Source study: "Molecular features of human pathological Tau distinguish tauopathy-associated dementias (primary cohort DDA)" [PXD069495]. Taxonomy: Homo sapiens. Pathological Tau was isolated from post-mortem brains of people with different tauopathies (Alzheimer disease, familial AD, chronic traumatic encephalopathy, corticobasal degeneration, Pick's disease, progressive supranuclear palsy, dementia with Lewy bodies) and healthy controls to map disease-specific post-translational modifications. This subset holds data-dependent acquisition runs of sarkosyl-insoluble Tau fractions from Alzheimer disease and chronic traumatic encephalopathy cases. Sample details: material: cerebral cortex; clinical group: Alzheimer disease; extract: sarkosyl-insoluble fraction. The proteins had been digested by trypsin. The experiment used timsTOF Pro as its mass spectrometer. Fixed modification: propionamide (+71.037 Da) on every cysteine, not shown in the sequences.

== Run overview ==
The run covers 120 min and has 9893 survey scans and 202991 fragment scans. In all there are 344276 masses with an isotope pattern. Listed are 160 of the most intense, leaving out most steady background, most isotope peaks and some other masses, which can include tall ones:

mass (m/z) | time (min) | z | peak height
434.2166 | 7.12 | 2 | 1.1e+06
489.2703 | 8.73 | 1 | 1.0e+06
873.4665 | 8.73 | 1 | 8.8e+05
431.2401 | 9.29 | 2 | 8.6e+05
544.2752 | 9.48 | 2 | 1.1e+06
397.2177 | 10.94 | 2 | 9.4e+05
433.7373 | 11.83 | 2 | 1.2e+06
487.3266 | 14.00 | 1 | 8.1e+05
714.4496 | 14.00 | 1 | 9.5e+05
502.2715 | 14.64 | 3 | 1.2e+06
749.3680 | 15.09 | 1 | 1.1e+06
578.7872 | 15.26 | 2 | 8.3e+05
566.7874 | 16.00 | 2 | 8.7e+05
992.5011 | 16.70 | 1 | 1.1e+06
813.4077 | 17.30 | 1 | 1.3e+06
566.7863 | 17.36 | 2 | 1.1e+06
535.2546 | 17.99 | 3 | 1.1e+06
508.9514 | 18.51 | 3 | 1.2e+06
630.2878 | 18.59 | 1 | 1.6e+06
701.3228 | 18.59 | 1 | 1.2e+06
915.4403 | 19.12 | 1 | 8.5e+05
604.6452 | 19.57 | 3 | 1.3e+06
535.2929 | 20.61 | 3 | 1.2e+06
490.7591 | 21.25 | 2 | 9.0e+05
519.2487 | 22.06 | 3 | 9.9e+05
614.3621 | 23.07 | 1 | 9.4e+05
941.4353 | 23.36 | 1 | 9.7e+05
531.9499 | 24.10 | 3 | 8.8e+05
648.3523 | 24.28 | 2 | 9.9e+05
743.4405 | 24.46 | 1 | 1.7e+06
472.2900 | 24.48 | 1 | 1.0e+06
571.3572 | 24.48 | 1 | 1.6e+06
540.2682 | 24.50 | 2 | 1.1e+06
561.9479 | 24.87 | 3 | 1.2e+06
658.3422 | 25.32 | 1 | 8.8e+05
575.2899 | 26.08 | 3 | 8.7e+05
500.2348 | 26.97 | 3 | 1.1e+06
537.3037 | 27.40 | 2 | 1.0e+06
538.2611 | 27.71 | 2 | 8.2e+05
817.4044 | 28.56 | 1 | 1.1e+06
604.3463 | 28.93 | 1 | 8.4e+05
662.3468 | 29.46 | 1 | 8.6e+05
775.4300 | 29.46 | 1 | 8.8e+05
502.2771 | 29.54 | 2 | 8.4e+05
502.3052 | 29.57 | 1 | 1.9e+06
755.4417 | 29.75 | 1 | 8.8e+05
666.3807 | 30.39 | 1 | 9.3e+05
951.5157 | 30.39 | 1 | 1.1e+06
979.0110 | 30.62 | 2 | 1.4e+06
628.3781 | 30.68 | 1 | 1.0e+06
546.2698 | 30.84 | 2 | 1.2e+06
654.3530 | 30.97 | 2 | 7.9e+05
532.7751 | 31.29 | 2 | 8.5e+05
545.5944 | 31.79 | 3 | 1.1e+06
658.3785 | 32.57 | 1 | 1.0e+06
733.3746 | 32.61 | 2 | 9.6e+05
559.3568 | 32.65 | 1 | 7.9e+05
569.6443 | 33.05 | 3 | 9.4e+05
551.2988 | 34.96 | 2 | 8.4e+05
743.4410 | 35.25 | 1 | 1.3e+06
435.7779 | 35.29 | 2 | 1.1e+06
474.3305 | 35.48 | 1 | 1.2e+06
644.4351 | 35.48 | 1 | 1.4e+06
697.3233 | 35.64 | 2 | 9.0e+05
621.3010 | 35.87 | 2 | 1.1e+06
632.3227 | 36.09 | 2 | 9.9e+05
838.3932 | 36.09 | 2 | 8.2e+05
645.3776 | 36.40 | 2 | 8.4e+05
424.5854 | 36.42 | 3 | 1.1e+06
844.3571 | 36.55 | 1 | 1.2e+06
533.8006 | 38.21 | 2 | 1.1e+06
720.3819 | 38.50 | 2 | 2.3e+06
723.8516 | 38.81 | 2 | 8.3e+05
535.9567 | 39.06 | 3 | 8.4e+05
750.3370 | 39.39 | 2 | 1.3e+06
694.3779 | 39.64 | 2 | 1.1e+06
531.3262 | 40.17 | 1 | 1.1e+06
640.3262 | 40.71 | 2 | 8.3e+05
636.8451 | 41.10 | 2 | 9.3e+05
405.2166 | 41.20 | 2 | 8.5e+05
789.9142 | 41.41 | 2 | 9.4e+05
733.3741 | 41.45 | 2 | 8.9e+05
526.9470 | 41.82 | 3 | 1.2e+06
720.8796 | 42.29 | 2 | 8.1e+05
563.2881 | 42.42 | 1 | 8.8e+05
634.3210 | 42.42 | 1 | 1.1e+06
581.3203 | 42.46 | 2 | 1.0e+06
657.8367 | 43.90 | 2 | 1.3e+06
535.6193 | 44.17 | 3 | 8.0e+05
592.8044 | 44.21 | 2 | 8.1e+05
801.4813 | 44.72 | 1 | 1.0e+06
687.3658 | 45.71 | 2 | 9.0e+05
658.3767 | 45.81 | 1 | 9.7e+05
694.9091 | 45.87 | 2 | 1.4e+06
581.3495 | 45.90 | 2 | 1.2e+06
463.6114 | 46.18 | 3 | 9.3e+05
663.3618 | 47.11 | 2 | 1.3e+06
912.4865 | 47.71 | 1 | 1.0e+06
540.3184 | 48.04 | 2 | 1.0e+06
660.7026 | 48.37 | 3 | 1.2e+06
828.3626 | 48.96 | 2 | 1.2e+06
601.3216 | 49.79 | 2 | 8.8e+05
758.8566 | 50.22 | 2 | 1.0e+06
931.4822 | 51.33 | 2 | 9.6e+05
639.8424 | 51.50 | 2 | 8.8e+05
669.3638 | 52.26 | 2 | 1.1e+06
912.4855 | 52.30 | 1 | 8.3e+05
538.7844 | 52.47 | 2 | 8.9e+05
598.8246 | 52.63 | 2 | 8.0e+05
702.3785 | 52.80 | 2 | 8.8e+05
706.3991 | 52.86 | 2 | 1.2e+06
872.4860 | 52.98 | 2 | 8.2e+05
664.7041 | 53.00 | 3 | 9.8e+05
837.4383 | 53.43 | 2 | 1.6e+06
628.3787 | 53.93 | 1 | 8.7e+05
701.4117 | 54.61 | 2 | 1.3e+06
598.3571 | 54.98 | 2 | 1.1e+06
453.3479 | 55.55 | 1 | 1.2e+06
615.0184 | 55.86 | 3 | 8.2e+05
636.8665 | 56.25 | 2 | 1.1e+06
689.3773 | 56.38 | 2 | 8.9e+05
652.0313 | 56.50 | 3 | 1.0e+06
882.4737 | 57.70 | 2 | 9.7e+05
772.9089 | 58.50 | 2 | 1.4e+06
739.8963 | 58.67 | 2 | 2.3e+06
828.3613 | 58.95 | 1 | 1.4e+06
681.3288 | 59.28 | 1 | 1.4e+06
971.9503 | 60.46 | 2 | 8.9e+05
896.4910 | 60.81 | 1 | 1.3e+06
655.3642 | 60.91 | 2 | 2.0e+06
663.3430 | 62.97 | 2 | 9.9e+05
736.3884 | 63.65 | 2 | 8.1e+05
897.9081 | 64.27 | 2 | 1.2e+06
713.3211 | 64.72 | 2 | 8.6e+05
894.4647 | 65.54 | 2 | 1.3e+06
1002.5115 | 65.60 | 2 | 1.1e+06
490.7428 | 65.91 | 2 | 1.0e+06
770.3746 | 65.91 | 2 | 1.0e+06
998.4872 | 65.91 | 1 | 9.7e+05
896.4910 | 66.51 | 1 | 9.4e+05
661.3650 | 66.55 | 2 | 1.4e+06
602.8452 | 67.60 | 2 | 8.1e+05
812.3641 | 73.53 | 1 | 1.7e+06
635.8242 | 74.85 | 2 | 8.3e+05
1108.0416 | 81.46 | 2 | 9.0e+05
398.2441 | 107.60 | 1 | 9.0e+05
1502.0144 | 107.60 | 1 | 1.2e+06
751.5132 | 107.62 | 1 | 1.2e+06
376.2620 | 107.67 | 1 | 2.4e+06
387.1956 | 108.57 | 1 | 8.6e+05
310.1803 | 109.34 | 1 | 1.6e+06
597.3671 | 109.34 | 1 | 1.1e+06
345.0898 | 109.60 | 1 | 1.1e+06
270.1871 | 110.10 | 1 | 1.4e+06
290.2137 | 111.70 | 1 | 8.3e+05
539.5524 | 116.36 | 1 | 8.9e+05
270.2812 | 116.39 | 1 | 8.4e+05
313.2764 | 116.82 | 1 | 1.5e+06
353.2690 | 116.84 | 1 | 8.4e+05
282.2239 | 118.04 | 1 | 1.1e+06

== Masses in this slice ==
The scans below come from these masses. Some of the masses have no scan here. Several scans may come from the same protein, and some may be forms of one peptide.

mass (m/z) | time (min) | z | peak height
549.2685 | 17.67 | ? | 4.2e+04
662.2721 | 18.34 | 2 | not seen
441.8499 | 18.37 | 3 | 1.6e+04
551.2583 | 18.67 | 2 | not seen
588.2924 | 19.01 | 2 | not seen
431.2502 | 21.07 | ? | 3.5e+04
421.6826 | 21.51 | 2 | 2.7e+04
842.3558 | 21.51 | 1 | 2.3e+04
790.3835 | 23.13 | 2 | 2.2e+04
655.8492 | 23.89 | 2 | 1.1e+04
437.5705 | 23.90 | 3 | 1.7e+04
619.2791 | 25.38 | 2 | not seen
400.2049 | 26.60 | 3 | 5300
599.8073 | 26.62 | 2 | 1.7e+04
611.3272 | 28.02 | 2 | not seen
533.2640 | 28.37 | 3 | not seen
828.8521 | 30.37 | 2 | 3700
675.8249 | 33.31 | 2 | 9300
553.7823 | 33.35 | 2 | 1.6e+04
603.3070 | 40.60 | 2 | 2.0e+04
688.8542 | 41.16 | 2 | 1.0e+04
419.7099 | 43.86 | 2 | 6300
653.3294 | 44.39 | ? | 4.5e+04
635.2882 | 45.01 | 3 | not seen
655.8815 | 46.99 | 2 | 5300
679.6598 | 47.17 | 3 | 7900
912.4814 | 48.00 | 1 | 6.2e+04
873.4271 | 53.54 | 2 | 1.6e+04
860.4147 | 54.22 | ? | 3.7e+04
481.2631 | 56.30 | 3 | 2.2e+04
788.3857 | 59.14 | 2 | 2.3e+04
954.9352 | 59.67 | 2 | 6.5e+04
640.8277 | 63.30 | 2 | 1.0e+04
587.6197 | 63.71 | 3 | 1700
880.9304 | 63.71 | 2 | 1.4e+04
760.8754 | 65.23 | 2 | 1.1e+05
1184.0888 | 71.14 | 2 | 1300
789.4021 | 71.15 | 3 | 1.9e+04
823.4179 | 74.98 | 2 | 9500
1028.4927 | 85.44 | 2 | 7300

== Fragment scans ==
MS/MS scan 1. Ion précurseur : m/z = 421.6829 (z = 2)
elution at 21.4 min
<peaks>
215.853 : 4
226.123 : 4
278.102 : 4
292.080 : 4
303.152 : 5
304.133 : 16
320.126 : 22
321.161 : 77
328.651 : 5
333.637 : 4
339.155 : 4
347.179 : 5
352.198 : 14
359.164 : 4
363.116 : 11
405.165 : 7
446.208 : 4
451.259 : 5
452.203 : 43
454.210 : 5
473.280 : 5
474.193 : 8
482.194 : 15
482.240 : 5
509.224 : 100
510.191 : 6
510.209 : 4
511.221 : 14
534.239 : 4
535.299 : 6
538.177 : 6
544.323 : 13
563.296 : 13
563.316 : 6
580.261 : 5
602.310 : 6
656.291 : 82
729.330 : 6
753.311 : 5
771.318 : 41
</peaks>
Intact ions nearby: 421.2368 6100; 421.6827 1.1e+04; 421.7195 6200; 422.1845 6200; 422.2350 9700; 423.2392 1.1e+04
Peak identities: y2 +CK (321.161) | y3 +M (452.203) | y4 +G (509.224) | y5 +F (656.291) | y5 2+ (328.651) | y6 +D (771.318) | y2-H2O (303.152) | y2-NH3 (304.133) | y6-H2O (753.311) | int. DFG (320.126) | int. GMC (363.116)
Likeliest peptide: ADFGMCK
Match probability: 99%
From: Protein kinase C beta type (PRKCB, P05771) (or a close relative)

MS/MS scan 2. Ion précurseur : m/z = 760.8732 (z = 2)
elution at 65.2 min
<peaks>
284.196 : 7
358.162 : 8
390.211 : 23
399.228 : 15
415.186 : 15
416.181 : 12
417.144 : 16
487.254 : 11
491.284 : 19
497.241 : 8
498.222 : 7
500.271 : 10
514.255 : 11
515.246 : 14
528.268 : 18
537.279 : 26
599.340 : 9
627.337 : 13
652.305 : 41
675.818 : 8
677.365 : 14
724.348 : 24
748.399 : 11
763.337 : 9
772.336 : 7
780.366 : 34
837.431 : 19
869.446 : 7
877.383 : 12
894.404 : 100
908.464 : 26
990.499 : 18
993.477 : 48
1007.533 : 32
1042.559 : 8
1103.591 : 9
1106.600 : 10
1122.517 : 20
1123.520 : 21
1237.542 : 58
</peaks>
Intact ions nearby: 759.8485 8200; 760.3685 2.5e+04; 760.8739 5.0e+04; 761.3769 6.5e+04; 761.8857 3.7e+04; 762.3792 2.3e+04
Peak identities: y3 +TNR (390.211) | y4 +F (537.279) | y5 +D (652.305) | y6 +Q (780.366) | y7 +N (894.404) | y8 +V (993.477) | y8 2+ (497.241) | y9 +E (1122.517) | y10 +D (1237.542) | y11 2+ +I (675.818) | b3 +GLI (284.196) | b4 +D (399.228) | b5 +E (528.268) | b6 +V (627.337) | b8 +NQ (869.446) | y6-NH3 (763.337) | y7-NH3 (877.383) | b7-NH3 (724.348) | a5 (500.271) | a6 (599.340) | int. IDE (358.162) | y9 isotope (1123.520)
Likeliest peptide: GLIDEVNQDFTNR
Match probability: 99%
From: Fibrinogen alpha chain (FGA, P02671)

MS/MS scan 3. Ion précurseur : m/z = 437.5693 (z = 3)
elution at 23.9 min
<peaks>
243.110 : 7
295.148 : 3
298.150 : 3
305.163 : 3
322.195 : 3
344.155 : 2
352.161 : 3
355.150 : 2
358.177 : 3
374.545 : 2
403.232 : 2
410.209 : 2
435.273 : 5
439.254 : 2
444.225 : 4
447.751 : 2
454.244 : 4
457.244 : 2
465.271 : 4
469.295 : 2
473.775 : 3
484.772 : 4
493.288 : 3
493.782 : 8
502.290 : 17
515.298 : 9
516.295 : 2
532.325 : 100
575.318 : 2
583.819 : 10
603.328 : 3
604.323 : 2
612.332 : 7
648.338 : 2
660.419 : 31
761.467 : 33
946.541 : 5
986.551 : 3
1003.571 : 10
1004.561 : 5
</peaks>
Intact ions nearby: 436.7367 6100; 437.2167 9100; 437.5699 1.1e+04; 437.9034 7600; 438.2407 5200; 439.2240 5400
Peak identities: y3 +IFR (435.273) | y4 +P (532.325) | y5 +K (660.419) | y6 +T (761.467) | y8 +GQ (946.541) | y8 2+ (473.775) | y9 +G (1003.571) | y9 2+ (502.290) | y10 2+ +Y (583.819) | y11 2+ +G (612.332) | y2-NH3 (305.163) | y4-NH3 (515.298) | y5-NH3 2+ (322.195) | y8-NH3 2+ (465.271) | y9-NH3 (986.551) | y9-H2O 2+ (493.288) | y9-NH3 2+ (493.782) | y11-H2O 2+ (603.328) | int. GGQ (243.110) | int. GGQT (344.155)
Likeliest peptide: SGYGGQTKPIFR
Match probability: 99%
From: Ribosomal protein eL42-like (RPL36AL, Q969Q0) (or a close relative)

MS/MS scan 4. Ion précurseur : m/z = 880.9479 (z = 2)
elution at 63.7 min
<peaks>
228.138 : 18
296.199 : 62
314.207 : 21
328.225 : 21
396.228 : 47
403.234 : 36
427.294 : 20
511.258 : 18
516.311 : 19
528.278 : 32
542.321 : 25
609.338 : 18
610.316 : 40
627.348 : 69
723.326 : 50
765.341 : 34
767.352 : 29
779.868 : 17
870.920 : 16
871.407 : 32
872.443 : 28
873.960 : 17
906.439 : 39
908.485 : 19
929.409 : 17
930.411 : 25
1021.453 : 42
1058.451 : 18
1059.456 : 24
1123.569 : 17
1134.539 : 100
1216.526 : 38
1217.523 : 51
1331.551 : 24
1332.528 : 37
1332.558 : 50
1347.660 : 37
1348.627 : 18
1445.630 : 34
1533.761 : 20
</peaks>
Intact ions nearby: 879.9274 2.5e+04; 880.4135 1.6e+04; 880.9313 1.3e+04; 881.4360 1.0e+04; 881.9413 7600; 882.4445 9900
Peak identities: y4 (403.234) | y5 +I (516.311) | y8 +CDT (906.439) | y9 +D (1021.453) | y10 +L (1134.539) | y12 +NV (1347.660) | y14 +SV (1533.761) | b2 +NI (228.138) | b5 +SVN (528.278) | b6 +V (627.348) | b4-H2O (396.228) | b5-NH3 (511.258) | b6-H2O (609.338) | b6-NH3 (610.316) | precursor-NH3 2+ (872.443)
Likeliest peptide: NISVNVLDCDTIGQAK
Match probability: 99%
From: Plexin-C1 (PLXNC1, O60486)

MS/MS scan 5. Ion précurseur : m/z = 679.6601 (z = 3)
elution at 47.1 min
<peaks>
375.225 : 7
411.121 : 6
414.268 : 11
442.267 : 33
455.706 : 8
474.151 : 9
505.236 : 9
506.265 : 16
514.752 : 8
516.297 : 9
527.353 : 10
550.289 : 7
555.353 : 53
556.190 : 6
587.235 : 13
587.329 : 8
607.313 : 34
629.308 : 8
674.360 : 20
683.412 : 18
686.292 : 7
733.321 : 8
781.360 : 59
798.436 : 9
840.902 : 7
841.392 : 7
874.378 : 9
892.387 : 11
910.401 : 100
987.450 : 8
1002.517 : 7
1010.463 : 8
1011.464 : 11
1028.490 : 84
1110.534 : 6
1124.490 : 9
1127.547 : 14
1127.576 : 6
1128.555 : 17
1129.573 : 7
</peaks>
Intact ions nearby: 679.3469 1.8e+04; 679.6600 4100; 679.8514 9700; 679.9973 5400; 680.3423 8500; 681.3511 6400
Peak identities: y3 +VEK (375.225) | y4 +M (506.265) | y5 +T (607.313) | y6 +C (781.360) | y7 +E (910.401) | y7 2+ (455.706) | y8 2+ +V (505.236) | y9 +D (1124.490) | b4 (442.267) | b5 +I (555.353) | b6 +Q (683.412) | b7 +D (798.436) | b9 +DD (1028.490) | b9 2+ (514.752) | b10 +V (1127.547) | y7-H2O (892.387) | b9-NH3 (1011.464) | b10-NH3 (1110.534) | a5 (527.353) | int. QDDD (474.151) | b10 isotope (1128.555)
Likeliest peptide: KDVVIQDDDVECTMVEK
Match probability: 99%
From: Protein kinase C beta type (PRKCB, P05771) (or a close relative)

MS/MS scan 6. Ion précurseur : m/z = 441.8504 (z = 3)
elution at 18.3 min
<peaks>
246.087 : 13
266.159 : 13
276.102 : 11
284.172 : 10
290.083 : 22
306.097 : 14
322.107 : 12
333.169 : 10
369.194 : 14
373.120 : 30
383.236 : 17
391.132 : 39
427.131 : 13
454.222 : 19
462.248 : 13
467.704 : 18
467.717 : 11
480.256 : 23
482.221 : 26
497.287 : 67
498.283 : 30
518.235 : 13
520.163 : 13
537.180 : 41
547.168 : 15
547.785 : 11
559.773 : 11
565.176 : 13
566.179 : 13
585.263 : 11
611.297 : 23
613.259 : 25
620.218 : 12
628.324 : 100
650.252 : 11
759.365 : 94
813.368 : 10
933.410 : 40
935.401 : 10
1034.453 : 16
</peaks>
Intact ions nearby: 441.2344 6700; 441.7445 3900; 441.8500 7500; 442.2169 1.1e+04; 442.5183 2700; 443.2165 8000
Peak identities: y2 +HK (284.172) | y3 +V (383.236) | y4 +N (497.287) | y5 +M (628.324) | y6 +M (759.365) | y7 +C (933.410) | y8 +T (1034.453) | b2 +CD (290.083) | b3 +T (391.132) | b4 +C (565.176) | y4-NH3 (480.256) | y5-NH3 (611.297) | b3-H2O (373.120) | b4-H2O (547.168) | a4 (537.180) | int. TC (276.102) | int. CM (306.097) | int. MNVH (482.221)
Likeliest peptide: CDTCMMNVHK
Match probability: 99%
From: Protein kinase C beta type (PRKCB, P05771)

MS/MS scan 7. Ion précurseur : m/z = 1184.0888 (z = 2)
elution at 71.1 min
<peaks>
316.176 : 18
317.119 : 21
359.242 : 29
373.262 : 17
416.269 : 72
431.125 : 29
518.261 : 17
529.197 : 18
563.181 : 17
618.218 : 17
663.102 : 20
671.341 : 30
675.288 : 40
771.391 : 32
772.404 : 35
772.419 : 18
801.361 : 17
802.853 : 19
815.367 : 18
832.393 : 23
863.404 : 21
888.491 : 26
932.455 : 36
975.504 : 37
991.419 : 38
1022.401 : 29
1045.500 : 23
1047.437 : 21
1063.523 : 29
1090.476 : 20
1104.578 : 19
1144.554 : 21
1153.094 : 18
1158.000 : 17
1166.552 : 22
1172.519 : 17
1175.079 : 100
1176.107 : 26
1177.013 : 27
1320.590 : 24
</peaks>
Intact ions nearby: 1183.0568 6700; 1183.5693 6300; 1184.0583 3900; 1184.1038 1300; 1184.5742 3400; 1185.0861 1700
Peak identities: y3 +ALR (359.242) | y4 +G (416.269) | y9 (888.491) | y10 +S (975.504) | y11 +Q[+0.9840] (1104.578) | y20 2+ (1063.523) | b7 (832.393) | b9 +VN (1045.500) | b7-NH3 (815.367) | precursor-H2O 2+ (1175.079)
Likeliest peptide: IQTQM[+15.9949]DVVNAFQ[+0.9840]SGSSIQGALR
Match probability: 50%
Close rivals: another sequence or form (50%)
From: Isoform D of Plasma membrane calcium-transporting ATPase 1 (ATP2B1, P20020-1) (or a close relative), if the peptide is right

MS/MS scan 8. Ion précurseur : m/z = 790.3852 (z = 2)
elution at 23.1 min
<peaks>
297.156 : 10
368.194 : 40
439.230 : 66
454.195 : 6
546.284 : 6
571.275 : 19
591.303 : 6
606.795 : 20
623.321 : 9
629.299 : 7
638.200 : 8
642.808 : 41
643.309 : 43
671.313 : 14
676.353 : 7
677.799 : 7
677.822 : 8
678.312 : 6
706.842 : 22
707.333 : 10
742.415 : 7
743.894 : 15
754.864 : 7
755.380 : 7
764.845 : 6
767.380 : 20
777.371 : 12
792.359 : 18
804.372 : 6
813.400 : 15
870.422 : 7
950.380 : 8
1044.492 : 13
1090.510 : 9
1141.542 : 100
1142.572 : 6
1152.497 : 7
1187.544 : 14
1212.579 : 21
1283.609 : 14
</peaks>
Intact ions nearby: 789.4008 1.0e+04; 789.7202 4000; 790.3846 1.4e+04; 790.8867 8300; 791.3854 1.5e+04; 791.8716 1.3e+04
Peak identities: y8 (813.400) | y9 +G (870.422) | y11 +SS (1044.492) | y12 +P (1141.542) | y12 2+ (571.275) | y13 +A (1212.579) | y13 2+ (606.795) | y14 +A (1283.609) | y15 2+ +A (677.822) | y17 2+ +PG (754.864) | b4 (297.156) | b5 +A (368.194) | b6 +A (439.230) | b8 +PS (623.321) | b10 +SG (767.380)
Likeliest peptide: APGAAAPSSGPGPCAAAR
Match probability: 99%
From: Phosphatidylinositol 3,4,5-trisphosphate-dependent Rac exchanger 1 protein (PREX1, Q8TCU6)

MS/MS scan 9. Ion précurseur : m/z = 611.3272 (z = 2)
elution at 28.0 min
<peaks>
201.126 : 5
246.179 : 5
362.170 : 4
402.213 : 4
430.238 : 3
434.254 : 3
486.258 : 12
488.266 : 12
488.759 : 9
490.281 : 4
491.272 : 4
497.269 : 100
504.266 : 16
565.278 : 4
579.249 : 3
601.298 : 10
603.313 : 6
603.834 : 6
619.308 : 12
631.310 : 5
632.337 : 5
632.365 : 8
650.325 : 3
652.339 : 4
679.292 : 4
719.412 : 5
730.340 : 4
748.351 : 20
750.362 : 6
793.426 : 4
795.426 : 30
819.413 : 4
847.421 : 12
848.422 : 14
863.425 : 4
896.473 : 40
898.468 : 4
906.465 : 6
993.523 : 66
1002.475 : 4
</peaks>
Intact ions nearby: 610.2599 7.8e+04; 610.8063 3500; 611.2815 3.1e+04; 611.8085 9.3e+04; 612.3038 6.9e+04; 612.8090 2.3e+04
Peak identities: y2 +VK (246.179) | y4 +EE (504.266) | y5 +K (632.365) | y6 +Y (795.426) | y7 +T (896.473) | y8 +P (993.523) | y8 2+ (497.269) | b7 (847.421) | y4-H2O (486.258) | y8-H2O 2+ (488.266) | y8-NH3 2+ (488.759) | a2 (201.126) | int. PTY (362.170) | int. PTYKE (619.308) | int. PTYKEE (748.351)
Likeliest peptide: DIPTYKEEVK
Match probability: 99%
From: Plexin-C1 (PLXNC1, O60486)

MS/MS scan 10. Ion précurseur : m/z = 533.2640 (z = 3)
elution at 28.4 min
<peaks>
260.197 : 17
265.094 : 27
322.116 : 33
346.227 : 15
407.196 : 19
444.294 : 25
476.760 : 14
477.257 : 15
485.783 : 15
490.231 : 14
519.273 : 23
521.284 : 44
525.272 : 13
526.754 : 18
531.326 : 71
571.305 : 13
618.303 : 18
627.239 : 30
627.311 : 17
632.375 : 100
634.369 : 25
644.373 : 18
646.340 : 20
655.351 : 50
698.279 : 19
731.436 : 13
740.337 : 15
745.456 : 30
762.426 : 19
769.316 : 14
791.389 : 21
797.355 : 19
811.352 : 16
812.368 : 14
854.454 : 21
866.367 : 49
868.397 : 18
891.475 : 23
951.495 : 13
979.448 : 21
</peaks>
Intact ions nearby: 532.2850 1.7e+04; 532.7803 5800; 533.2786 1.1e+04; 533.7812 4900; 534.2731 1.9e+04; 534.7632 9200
Peak identities: y2 +LK (260.197) | y7 (731.436) | y11 2+ (571.305) | y13 2+ +PA (655.351) | y13-H2O 2+ (646.340)
Likeliest peptide: CNPAASDHDTAIALK
Match probability: 90%
From: Plexin-C1 (PLXNC1, O60486)

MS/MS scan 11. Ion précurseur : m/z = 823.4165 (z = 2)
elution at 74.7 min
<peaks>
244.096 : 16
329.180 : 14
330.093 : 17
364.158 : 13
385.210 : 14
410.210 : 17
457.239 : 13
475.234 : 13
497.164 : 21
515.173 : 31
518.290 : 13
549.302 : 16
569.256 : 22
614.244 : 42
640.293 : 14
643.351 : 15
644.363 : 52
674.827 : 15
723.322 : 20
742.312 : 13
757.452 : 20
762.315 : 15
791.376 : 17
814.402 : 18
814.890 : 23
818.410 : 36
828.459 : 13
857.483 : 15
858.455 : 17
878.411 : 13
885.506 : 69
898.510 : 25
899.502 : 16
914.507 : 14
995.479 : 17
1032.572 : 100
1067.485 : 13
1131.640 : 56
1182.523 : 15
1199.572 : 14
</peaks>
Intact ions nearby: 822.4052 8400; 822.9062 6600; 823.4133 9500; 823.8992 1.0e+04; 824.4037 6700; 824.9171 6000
Peak identities: b2 +EN (244.096) | precursor-H2O 2+ (814.402) | precursor-NH3 2+ (814.890)
Likeliest peptide: ENERITISEDGNLR
Match probability: 60%
Close rivals: another sequence or form (40%)
From: Contactin-4 (CNTN4, Q8IWV2), if the peptide is right

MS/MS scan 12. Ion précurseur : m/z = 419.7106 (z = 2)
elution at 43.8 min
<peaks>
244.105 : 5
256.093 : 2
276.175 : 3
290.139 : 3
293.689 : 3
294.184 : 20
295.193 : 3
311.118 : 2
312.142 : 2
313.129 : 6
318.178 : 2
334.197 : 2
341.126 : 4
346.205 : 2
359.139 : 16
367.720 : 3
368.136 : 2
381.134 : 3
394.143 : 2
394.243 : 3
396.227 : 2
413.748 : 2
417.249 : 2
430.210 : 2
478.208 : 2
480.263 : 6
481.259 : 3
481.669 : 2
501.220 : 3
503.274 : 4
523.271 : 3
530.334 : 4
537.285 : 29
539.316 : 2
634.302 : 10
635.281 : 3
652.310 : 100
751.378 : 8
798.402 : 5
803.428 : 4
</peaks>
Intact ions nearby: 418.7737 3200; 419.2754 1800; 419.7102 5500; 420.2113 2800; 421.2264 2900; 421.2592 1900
Peak identities: y2 +FK (294.184) | y3 +W (480.263) | y4 +G (537.285) | y5 +D (652.310) | y6 +V (751.378) | y5-H2O (634.302) | y5-NH3 (635.281) | int. DGW (359.139)
Likeliest peptide: SVDGWFK
Match probability: 99%
From: Protein kinase C beta type (PRKCB, P05771)

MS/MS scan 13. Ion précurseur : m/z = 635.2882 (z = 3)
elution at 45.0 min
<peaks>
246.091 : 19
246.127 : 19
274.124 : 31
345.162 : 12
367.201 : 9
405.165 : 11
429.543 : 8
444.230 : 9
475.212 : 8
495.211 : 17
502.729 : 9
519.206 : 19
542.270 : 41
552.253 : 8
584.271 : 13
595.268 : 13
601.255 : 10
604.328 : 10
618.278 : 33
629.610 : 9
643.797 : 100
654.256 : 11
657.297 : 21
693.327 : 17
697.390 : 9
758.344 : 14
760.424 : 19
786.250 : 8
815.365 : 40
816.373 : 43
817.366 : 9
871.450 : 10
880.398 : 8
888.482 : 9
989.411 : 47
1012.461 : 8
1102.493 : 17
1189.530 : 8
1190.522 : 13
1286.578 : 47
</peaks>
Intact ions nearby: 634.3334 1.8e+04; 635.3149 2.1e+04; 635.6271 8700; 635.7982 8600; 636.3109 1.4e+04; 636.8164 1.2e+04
Peak identities: y4 (542.270) | y5 +D (657.297) | y6 +T (758.344) | y7 +G (815.365) | y8 +C (989.411) | y8 2+ (495.211) | y9 +L (1102.493) | y10 +S (1189.530) | y10 2+ (595.268) | y11 +P (1286.578) | y11 2+ (643.797) | y12 2+ +V (693.327) | b2 +CV (274.124) | b3 +M (405.165) | b4 +N (519.206) | b5 +V (618.278) | b5-NH3 (601.255) | a2 (246.127) | precursor-NH3 3+ (629.610) | int. MN (246.091) | int. VMN (345.162) | int. VMNV (444.230)
Likeliest peptide: CVMNVPSLCGTDHTER
Match probability: 99%
From: Protein kinase C beta type (PRKCB, P05771)

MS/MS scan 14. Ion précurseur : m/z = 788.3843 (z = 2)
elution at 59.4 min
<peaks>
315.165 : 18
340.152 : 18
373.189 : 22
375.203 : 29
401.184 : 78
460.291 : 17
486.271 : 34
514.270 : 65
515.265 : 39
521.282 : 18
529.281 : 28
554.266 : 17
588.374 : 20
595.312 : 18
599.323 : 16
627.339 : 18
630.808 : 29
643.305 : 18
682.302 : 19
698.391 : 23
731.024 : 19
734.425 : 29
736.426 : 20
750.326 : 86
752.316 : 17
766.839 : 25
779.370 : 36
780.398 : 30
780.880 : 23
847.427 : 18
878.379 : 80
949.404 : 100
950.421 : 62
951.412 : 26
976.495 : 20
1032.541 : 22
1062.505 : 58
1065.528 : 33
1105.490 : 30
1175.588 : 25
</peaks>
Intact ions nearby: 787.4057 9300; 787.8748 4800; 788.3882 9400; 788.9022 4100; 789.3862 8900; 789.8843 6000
Peak identities: y6 (750.326) | y7 +Q (878.379) | y8 +A (949.404) | y9 +L (1062.505) | y10 +L (1175.588) | b3 +VDW (401.184) | b4 +L (514.270) | b6 +LA (698.391) | a3 (373.189) | a4 (486.271) | precursor-H2O 2+ (779.370)
Likeliest peptide: VDWLLAQGDCQTR
Match probability: 90%
From: Phosphatidylinositol 3,4,5-trisphosphate-dependent Rac exchanger 1 protein (PREX1, Q8TCU6)

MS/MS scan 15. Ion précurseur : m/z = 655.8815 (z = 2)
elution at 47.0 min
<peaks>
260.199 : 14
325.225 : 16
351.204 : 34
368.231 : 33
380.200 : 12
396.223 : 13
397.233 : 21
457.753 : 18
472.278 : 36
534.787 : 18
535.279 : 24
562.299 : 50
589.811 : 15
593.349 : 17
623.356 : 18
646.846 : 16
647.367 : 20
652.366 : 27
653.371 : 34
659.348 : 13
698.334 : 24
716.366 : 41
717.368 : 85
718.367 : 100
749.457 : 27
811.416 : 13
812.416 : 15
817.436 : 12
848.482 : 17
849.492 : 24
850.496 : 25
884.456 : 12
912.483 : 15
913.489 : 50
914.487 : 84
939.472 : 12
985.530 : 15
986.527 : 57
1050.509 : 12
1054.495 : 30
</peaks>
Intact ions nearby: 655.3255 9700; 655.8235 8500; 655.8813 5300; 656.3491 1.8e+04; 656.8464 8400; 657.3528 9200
Peak identities: no ion series assigned
Likeliest peptide: no confident match

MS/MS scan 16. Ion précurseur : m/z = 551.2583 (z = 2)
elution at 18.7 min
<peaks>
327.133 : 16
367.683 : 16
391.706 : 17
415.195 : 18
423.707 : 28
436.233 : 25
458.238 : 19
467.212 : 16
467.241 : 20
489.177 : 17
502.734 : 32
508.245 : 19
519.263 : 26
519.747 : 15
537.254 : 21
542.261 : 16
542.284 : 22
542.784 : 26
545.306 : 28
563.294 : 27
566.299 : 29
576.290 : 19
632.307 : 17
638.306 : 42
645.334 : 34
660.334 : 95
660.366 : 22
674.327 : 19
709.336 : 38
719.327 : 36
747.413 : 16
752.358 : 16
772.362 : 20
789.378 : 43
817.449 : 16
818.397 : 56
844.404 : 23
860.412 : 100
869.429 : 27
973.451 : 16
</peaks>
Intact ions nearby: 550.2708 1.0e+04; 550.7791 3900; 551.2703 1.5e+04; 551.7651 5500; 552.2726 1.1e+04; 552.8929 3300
Peak identities: y4 (537.254) | y5 +T (638.306) | y6 +A (709.336) | y7 2+ +H (423.707) | y8 2+ +S (467.212) | y9 2+ +A (502.734) | y7-CH4SO 2+ (391.706) | y7-NH3 2+ (415.195) | y8-CH4SO (869.429) | precursor-CH4SO 2+ (519.263) | precursor-H2O 2+ (542.261)
Likeliest peptide: PASHATWM[+15.9949]GK
Match probability: 90%
Close rivals: PASHATW[+15.9949]MGK (5%)
The site of the modification is ambiguous.
From: Xaa-Pro dipeptidase (PEPD, P12955)

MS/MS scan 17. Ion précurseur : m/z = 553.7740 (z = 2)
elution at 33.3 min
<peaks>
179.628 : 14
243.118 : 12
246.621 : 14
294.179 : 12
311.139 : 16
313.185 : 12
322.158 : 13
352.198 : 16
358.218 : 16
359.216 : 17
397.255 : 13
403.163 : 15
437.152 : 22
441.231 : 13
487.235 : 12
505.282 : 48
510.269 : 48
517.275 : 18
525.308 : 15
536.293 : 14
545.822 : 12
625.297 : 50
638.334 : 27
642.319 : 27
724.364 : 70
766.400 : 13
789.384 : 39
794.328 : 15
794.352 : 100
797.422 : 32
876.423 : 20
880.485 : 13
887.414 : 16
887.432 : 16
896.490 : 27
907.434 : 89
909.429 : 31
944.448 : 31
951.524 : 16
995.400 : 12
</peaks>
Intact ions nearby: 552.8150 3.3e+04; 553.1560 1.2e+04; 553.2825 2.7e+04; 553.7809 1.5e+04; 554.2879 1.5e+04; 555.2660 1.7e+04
Peak identities: y4 (505.282) | y6 +CD (794.352) | y7 +L (907.434) | b3 +AQL (313.185) | b4 +C (487.235) | int. LCD (403.163) | int. CDF (437.152)
Likeliest peptide: AQLCDFNPK
Match probability: 95%
From: Clathrin light chain B (CLTB, P09497)

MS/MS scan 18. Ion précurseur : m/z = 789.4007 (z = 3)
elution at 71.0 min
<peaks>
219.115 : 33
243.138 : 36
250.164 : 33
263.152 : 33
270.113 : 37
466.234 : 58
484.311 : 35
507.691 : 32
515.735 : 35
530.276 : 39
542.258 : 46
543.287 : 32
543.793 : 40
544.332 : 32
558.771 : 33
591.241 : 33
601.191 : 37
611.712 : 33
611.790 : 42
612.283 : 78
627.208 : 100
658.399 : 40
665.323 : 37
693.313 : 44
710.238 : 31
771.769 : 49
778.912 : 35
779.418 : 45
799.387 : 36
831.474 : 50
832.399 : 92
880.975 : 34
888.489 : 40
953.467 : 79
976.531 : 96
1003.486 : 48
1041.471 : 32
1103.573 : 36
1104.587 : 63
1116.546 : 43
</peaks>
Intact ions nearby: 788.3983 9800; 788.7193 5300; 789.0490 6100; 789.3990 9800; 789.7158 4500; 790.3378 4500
Peak identities: y5 (544.332) | y8 +SSI (831.474) | y9 +G (888.489) | y11 +QS (1103.573) | b7 (832.399) | b10 +VNA (1116.546) | y11-H2O 2+ (543.287) | y11-NH3 2+ (543.793) | y19-H2O 2+ (1003.486)
Likeliest peptide: IQTQM[+15.9949]DVVNAFQSGSSIQGALR
Match probability: 60%
Close rivals: another sequence or form (40%)
From: Isoform D of Plasma membrane calcium-transporting ATPase 1 (ATP2B1, P20020-1) (or a close relative), if the peptide is right

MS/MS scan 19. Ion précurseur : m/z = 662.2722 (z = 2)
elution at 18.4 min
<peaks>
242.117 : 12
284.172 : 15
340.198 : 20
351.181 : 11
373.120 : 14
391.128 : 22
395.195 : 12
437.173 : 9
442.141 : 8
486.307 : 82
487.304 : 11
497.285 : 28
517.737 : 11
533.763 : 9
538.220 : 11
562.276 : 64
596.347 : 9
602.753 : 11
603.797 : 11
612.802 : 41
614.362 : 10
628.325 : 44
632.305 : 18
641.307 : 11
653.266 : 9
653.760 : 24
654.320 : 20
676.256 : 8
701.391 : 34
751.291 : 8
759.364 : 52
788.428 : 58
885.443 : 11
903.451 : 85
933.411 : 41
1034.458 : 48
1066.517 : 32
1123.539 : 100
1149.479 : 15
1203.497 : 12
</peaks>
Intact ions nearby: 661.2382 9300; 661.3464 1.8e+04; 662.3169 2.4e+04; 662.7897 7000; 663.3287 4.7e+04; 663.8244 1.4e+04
The same neutral mass as scan 6, at another charge and at about the same time. The peaks in common include scan 6's b3, y2, y4, y5, y6, y7 and y8.
Peak identities: y2 +HK (284.172) | y4 +NV (497.285) | y5 +M (628.325) | y6 +M (759.364) | y7 +C (933.411) | y8 +T (1034.458) | y8 2+ (517.737) | y9 +D (1149.479) | b3 +CDT (391.128) | b3-H2O (373.120) | precursor-H2O 2+ (653.266) | precursor-NH3 2+ (653.760)
Likeliest peptide: CDTCMMNVHK
Match probability: 99%
From: Protein kinase C beta type (PRKCB, P05771)

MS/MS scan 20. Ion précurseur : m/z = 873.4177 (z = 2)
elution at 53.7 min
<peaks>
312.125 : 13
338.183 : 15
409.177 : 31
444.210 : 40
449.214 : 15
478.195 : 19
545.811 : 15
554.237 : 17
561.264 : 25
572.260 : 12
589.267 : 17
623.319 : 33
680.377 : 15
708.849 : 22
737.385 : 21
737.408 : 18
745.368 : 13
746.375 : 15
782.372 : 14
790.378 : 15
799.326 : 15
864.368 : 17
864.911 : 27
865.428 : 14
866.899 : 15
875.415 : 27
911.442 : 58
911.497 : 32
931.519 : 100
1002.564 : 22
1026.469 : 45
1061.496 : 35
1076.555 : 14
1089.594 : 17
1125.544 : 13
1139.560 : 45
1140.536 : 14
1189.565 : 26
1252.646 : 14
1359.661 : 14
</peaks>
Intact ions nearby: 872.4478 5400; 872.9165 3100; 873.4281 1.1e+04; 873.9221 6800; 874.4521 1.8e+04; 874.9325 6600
Peak identities: y2 +YR (338.183) | y5 +TLQ (680.377) | y7 +CG (911.442) | y8 +D (1026.469) | y9 +L (1139.560) | b4 (444.210) | y3-NH3 (449.214) | b5-H2O (589.267)
Likeliest peptide: VQDTYLDCGTLQYR
Match probability: 99%
From: Plexin-C1 (PLXNC1, O60486)

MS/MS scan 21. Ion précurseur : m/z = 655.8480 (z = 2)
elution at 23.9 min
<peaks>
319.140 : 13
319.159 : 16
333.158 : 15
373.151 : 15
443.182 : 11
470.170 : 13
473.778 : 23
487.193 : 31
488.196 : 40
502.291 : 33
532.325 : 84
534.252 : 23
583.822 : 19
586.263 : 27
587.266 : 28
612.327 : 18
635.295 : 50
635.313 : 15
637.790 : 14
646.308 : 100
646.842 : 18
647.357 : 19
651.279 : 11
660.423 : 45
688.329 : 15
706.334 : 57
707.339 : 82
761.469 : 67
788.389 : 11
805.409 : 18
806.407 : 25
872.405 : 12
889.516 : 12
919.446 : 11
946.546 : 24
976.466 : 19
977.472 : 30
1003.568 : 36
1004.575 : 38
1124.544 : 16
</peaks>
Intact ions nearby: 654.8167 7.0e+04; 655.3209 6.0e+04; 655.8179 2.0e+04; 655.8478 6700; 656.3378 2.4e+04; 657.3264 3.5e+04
Same neutral mass as scan 3, in a different charge state and at about the same time. Shared peaks include that scan's y5, y6, y8, y8 2+, y9, y9 2+, y10 2+ and y11 2+.
Peak identities: y4 (532.325) | y5 +K (660.423) | y6 +T (761.469) | y7 +Q (889.516) | y8 +G (946.546) | y8 2+ (473.778) | y9 +G (1003.568) | y9 2+ (502.291) | y10 2+ +Y (583.822) | y11 2+ +G (612.327) | b7 (651.279) | precursor-H2O 2+ (646.842) | y9 isotope (1004.575)
Likeliest peptide: SGYGGQTKPIFR
Match probability: 99%
From: Ribosomal protein eL42-like (RPL36AL, Q969Q0) (or a close relative)

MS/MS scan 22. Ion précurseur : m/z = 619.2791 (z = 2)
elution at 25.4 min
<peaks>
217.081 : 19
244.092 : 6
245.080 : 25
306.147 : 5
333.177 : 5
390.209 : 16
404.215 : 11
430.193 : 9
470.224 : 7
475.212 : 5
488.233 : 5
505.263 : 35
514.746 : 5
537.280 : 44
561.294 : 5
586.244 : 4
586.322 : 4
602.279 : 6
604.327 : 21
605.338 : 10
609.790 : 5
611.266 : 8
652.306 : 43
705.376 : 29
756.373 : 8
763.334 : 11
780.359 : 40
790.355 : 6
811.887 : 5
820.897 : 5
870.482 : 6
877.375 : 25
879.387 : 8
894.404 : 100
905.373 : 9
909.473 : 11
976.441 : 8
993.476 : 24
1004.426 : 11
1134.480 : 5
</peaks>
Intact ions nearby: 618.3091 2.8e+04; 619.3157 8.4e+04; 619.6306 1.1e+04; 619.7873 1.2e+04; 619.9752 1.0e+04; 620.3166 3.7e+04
Relative to scan 2, the neutral mass is about 283.19 Da lighter. Shared peaks include that scan's y3, y4, y5, y6, y7 and y8. Shifted by that mass: that scan's b5 to 245.080 (b2 here), b8 to 586.244 (b5 here).
Peak identities: y3 +TNR (390.209) | y4 +F (537.280) | y5 +D (652.306) | y6 +Q (780.359) | y7 +N (894.404) | y8 +V (993.476) | b2 +DE (245.080) | b5 +VNQ (586.244) | y6-NH3 (763.334) | y7-NH3 (877.375) | y8-NH3 (976.441) | y8-H2O 2+ (488.233) | a2 (217.081) | int. QD (244.092)
Likeliest peptide: DEVNQDFTNR
Match probability: 99%
From: Fibrinogen alpha chain (FGA, P02671)

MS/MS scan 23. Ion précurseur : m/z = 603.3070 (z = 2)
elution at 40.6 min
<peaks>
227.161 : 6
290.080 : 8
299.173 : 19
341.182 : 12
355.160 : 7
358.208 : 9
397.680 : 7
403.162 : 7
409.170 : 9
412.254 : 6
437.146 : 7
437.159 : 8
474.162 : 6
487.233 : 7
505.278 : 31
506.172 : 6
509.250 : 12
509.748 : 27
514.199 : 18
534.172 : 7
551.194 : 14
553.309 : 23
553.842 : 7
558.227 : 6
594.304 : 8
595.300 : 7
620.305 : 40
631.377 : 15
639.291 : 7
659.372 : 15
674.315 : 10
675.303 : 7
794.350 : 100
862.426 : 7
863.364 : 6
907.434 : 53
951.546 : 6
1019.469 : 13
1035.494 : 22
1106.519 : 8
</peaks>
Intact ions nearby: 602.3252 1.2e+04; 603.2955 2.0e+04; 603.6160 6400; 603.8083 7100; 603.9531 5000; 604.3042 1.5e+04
Against scan 17, this peptide measures about 99.07 Da heavier. Shared peaks include that scan's y4, y6 and y7. Moved by the same mass: scan 17's b3 to 412.254 (b4 here).
Peak identities: y3 +NPK (358.208) | y4 +F (505.278) | y5 +D (620.305) | y6 +C (794.350) | y6 2+ (397.680) | y7 +L (907.434) | y8 +Q (1035.494) | y9 +A (1106.519) | b3 +VAQ (299.173) | b4 +L (412.254) | y3-NH3 (341.182) | y8-H2O 2+ (509.250) | precursor-H2O 2+ (594.304) | int. CD (290.080) | int. LCD (403.162) | int. CDF (437.146) | int. AQLC (487.233) | int. CDFN (551.194)
Likeliest peptide: VAQLCDFNPK
Match probability: 99%
From: Clathrin light chain B (CLTB, P09497)

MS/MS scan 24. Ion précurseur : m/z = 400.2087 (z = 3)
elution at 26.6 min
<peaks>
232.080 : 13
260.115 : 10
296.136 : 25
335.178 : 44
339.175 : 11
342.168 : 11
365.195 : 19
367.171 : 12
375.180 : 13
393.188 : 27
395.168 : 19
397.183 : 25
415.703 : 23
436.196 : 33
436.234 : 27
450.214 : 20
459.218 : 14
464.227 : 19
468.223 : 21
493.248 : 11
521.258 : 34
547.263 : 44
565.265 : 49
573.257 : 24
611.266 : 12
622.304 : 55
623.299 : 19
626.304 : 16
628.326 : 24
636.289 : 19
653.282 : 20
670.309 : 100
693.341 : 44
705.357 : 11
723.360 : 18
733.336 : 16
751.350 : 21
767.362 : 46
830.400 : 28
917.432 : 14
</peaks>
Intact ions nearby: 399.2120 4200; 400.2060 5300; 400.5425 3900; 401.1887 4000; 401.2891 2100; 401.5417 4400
Peak identities: y3 +MGK (335.178) | y4 +W (521.258) | y5 +T (622.304) | y6 +A (693.341) | y7 +H (830.400) | y7 2+ (415.703) | y8 +S (917.432) | y8 2+ (459.218) | y8-H2O 2+ (450.214) | int. ASH (296.136) | int. ASHA (367.171) | int. PASH (393.188) | int. SHAT (397.183) | int. PASHA (464.227)
Likeliest peptide: LPASHATWMGK
Match probability: 99%
From: Xaa-Pro dipeptidase (PEPD, P12955)

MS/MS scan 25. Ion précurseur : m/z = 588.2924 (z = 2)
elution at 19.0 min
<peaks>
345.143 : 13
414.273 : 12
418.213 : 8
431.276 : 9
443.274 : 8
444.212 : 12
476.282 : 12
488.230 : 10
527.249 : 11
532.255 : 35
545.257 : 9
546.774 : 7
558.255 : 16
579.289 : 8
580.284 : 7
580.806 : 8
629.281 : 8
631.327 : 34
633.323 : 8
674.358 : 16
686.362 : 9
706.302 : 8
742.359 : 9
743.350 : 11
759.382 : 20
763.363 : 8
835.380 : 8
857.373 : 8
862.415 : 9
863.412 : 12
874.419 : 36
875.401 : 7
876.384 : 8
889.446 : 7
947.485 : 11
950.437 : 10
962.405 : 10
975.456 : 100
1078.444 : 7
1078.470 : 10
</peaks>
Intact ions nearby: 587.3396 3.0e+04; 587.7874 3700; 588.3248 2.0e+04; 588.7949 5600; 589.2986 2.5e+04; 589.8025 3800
Peak identities: y3 +CPK (418.213) | y4 +N (532.255) | y5 +V (631.327) | y6 +Q (759.382) | y8 +TD (975.456) | y8 2+ (488.230) | b5 (545.257) | y6-NH3 (742.359) | b5-H2O (527.249) | precursor-H2O 2+ (579.289) | int. TDQ (345.143) | int. VTDQ (444.212)
Likeliest peptide: TVTDQVNCPK
Match probability: 99%
From: Apolipoprotein D (APOD, P05090)

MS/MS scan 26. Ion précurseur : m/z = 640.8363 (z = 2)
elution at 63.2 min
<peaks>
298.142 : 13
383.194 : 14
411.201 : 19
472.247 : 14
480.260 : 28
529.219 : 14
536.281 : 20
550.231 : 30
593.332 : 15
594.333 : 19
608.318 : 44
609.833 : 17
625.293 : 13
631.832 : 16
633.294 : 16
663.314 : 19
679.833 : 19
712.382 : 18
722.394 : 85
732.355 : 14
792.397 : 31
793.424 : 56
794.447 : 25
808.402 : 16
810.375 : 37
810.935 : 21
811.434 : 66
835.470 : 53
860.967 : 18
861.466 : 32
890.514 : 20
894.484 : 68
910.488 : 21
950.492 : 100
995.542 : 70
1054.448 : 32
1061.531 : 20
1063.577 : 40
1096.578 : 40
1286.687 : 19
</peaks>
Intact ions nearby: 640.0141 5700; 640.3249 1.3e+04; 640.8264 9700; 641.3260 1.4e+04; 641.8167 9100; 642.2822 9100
Peak identities: y5 (722.394) | y6 +A (793.424) | y7 +T (894.484) | y8 +T (995.542) | y9 +T (1096.578) | precursor-H2O 2+ (631.832)
Likeliest peptide: SPTTTALCLFR
Match probability: 99%
From: Plexin-C1 (PLXNC1, O60486)

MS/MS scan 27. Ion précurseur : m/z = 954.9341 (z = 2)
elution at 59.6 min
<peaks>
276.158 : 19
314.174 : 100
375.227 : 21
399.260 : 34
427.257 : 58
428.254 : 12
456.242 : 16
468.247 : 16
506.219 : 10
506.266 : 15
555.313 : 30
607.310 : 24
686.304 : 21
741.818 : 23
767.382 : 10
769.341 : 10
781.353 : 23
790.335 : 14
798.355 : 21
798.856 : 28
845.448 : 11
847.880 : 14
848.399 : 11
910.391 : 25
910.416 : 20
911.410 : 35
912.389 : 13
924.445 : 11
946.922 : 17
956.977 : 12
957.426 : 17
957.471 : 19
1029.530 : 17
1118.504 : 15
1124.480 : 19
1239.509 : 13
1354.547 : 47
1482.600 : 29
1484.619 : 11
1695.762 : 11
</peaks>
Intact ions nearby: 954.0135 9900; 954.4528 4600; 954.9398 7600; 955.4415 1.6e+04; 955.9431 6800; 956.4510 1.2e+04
Compared with scan 5, the neutral mass is about 128.10 Da lighter. Shared peaks include that scan's y3, y4, y5, y6, y7 and y9. Shifted by that mass: that scan's b5 to 427.257 (b4 here), b6 to 555.313 (b5 here).
Peak identities: y2 +EK (276.158) | y3 +V (375.227) | y4 +M (506.266) | y5 +T (607.310) | y6 +C (781.353) | y7 +E (910.391) | y9 +DV (1124.480) | y10 +D (1239.509) | y11 +D (1354.547) | y12 +Q (1482.600) | y12 2+ (741.818) | y13 2+ +I (798.355) | y14 2+ +V (847.880) | b3 +DVV (314.174) | b4 +I (427.257) | b5 +Q (555.313) | a4 (399.260) | int. VIQD (456.242) | y13 2+ isotope (798.856)
Likeliest peptide: DVVIQDDDVECTMVEK
Match probability: 99%
From: Protein kinase C beta type (PRKCB, P05771) (or a close relative)

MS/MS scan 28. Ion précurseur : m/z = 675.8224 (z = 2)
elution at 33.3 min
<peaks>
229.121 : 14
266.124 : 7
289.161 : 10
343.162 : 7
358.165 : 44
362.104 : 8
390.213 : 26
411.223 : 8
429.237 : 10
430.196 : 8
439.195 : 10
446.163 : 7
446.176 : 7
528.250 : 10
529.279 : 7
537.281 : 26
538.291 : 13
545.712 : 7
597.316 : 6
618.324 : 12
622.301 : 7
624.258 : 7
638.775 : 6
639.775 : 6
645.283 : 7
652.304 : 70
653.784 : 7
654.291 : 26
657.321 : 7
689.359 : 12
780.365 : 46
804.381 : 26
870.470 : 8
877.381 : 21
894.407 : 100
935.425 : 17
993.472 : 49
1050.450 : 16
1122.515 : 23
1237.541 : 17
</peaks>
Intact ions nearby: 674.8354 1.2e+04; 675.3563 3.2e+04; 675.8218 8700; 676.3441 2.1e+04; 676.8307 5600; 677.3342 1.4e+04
Compared with scan 22, this peptide measures about 113.09 Da heavier. Recurring here: scan 22's y3, y4, y5, y6, y7 and y8. Shifted by that mass: scan 22's b2 to 358.165 (b3 here).
Peak identities: y2 +NR (289.161) | y3 +T (390.213) | y4 +F (537.281) | y5 +D (652.304) | y6 +Q (780.365) | y7 +N (894.407) | y8 +V (993.472) | y9 +E (1122.515) | y10 +D (1237.541) | b2 +ID (229.121) | b3 +E (358.165) | y7-NH3 (877.381) | y7-NH3 2+ (439.195) | int. EVN (343.162)
Likeliest peptide: IDEVNQDFTNR
Match probability: 99%
From: Fibrinogen alpha chain (FGA, P02671)

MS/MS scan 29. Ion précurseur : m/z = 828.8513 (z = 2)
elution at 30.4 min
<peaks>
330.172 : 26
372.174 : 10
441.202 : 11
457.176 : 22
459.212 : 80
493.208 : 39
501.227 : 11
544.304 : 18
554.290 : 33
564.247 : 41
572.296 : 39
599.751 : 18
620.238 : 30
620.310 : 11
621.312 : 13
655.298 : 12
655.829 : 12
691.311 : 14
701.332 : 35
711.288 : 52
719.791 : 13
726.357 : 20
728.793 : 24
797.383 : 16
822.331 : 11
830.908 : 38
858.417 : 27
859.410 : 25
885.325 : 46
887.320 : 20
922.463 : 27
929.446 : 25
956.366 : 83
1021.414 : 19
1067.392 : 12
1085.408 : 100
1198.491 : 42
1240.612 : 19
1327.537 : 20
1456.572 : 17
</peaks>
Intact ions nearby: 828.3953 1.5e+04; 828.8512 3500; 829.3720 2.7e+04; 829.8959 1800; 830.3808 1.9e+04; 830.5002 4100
Peak identities: y4 (493.208) | y5 +A (564.247) | y6 +M[+15.9949] (711.288) | y7 +C (885.325) | y8 +A (956.366) | y9 +E (1085.408) | y10 +I (1198.491) | y10 2+ (599.751) | y11 +E (1327.537) | y12 +E (1456.572) | y12 2+ (728.793) | b3 +TVE (330.172) | b4 +E (459.212) | b5 +I (572.296) | b6 +E (701.332) | y9-CH4SO (1021.414) | y9-H2O (1067.392) | y12-H2O 2+ (719.791) | b4-H2O (441.202) | b5-H2O (554.290)
Likeliest peptide: TVEEIEACM[+15.9949]AGCDK
Match probability: 99%
From: Xaa-Pro dipeptidase (PEPD, P12955)

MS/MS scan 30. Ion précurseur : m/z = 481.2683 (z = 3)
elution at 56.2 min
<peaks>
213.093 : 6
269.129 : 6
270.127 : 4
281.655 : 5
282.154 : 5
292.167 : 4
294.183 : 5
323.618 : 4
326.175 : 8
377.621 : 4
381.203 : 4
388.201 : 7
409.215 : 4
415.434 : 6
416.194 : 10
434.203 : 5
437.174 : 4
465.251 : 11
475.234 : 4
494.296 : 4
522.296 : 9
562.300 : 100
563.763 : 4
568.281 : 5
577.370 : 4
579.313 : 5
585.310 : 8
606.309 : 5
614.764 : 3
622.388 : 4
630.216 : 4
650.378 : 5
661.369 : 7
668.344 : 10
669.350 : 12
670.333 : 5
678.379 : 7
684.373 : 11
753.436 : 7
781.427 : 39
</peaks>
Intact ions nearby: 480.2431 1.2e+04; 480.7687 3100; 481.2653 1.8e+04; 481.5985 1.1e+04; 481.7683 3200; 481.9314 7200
Peak identities: y2 +FK (294.183) | y4 +GN (465.251) | y5 +P (562.300) | y5 2+ (281.655) | y6 +V (661.369) | b6 (668.344) | b7 +L (781.427) | a7 (753.436) | int. PGNF (416.194) | int. PVPDL (522.296) | int. PDLVPG (579.313)
Likeliest peptide: MKPVPDLVPGNFK
Match probability: 90%
From: Fibrinogen alpha chain (FGA, P02671)

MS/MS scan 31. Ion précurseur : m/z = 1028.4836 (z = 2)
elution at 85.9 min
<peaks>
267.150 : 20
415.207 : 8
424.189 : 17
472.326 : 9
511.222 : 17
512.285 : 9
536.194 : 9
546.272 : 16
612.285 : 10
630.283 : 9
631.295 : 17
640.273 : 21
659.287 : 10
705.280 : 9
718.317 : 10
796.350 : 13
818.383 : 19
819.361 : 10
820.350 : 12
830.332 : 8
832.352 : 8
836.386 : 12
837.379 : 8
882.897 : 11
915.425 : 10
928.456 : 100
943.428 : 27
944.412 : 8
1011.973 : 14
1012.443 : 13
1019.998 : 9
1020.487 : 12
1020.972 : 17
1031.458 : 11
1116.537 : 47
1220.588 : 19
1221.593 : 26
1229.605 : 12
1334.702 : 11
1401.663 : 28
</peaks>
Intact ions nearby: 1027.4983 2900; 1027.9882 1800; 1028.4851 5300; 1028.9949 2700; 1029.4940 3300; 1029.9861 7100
Peak identities: y4 (472.326) | y11 (1220.588) | b8 (836.386) | b7-H2O (705.280) | b8-H2O (818.383) | b8-NH3 (819.361) | y11 isotope (1221.593)
Likeliest peptide: STNGDTFLGGEDFDQALLR
Match probability: 60%
Close rivals: another sequence or form (40%)
From: Stress-70 protein, mitochondrial (HSPA9, P38646), if the peptide is right

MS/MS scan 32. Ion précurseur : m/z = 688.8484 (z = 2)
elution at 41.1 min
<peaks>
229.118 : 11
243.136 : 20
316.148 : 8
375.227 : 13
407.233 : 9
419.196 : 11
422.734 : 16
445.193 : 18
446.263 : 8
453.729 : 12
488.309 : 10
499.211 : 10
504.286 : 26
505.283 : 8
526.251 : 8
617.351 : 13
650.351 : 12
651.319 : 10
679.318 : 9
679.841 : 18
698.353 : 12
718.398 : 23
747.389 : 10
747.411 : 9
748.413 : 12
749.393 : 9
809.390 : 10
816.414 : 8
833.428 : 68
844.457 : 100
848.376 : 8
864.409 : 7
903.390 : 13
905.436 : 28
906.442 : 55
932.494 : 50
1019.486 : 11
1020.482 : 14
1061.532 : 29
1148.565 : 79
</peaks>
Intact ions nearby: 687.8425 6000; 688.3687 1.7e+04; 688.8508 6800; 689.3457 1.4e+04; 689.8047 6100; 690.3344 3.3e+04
Peak identities: y3 +EVK (375.227) | y4 +L (488.309) | y5 +E (617.351) | y6 +T (718.398) | y7 +D (833.428) | y8 +V (932.494) | y9 +E (1061.532) | y10 +S (1148.565) | b2 +VE (229.118) | b3 +S (316.148) | b4 +E (445.193) | b5-H2O (526.251) | precursor-H2O 2+ (679.841) | int. EL (243.136)
Likeliest peptide: VESEVDTELEVK
Match probability: 99%
From: Plexin-C1 (PLXNC1, O60486)

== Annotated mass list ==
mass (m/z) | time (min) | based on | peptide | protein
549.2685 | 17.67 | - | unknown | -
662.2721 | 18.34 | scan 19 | CDTCMMNVHK | PRKCB
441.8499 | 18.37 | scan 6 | CDTCMMNVHK | PRKCB
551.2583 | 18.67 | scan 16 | PASHATWM[+15.9949]GK (site uncertain) | PEPD
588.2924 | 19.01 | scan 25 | TVTDQVNCPK | APOD
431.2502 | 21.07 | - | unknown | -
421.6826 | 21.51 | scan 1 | ADFGMCK | PRKCB (or a close relative)
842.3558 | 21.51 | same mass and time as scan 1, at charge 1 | ADFGMCK | PRKCB (or a close relative)
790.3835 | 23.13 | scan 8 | APGAAAPSSGPGPCAAAR | PREX1
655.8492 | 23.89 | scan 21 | SGYGGQTKPIFR | RPL36AL (or a close relative)
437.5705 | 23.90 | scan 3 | SGYGGQTKPIFR | RPL36AL (or a close relative)
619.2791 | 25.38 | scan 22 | DEVNQDFTNR | FGA
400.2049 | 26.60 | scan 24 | LPASHATWMGK | PEPD
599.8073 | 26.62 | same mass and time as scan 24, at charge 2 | LPASHATWMGK | PEPD
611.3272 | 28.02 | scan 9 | DIPTYKEEVK | PLXNC1
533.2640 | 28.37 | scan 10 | CNPAASDHDTAIALK | PLXNC1
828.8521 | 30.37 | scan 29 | TVEEIEACM[+15.9949]AGCDK | PEPD
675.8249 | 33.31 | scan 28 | IDEVNQDFTNR | FGA
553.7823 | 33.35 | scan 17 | AQLCDFNPK | CLTB
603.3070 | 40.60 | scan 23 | VAQLCDFNPK | CLTB
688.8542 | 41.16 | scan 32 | VESEVDTELEVK | PLXNC1
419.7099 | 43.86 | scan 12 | SVDGWFK | PRKCB
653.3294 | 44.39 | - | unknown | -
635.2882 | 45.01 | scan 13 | CVMNVPSLCGTDHTER | PRKCB
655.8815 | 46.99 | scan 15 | unknown | -
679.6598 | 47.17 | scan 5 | KDVVIQDDDVECTMVEK | PRKCB (or a close relative)
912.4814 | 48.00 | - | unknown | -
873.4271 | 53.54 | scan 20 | VQDTYLDCGTLQYR | PLXNC1
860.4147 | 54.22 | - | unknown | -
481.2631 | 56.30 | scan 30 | MKPVPDLVPGNFK | FGA
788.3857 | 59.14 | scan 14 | VDWLLAQGDCQTR | PREX1
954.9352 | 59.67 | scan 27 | DVVIQDDDVECTMVEK | PRKCB (or a close relative)
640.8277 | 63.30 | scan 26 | SPTTTALCLFR | PLXNC1
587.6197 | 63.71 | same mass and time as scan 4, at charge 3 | NISVNVLDCDTIGQAK | PLXNC1
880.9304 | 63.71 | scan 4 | NISVNVLDCDTIGQAK | PLXNC1
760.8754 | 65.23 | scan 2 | GLIDEVNQDFTNR | FGA
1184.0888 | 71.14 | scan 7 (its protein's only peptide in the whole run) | IQTQM[+15.9949]DVVNAFQ[+0.9840]SGSSIQGALR (uncertain) | ATP2B1 (or a close relative), if the peptide is right (rests on one peptide)
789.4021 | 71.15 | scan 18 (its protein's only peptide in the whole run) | IQTQM[+15.9949]DVVNAFQSGSSIQGALR (uncertain) | ATP2B1 (or a close relative), if the peptide is right (rests on one peptide)
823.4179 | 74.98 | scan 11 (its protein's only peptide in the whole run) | ENERITISEDGNLR (uncertain) | CNTN4, if the peptide is right (rests on one peptide)
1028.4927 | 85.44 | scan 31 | STNGDTFLGGEDFDQALLR (uncertain) | HSPA9, if the peptide is right

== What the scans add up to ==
- Scans 1, 5, 6, 12, 13, 19 and 27: 6 peptides of Protein kinase C beta type (PRKCB, P05771). These scans cover residues 132-141, 143-158, 270-276, 375-391 and 483-489 of its 671 residues. 3 of the peptides could also come from a close relative.
- Scans 2, 22, 28 and 30: 4 peptides of Fibrinogen alpha chain (FGA, P02671). These scans cover residues 72-84 and 226-238 of its 866 residues.
- Scans 4, 9, 10, 20, 26 and 32: 6 peptides of Plexin-C1 (PLXNC1, O60486). These scans cover residues 194-208, 322-332, 828-841, 851-862, 1219-1234 and 1474-1483 of its 1568 residues.
- Scans 8 and 14: 2 peptides of Phosphatidylinositol 3,4,5-trisphosphate-dependent Rac exchanger 1 protein (PREX1, Q8TCU6). These scans cover residues 24-41 and 549-561 of its 1659 residues.
- Scans 16, 24 and 29: 3 peptides of Xaa-Pro dipeptidase (PEPD, P12955). These scans cover residues 100-110 and 471-484 of its 493 residues.
- Scans 17 and 23: 2 peptides of Clathrin light chain B (CLTB, P09497). These scans cover residues 195-204 of its 229 residues.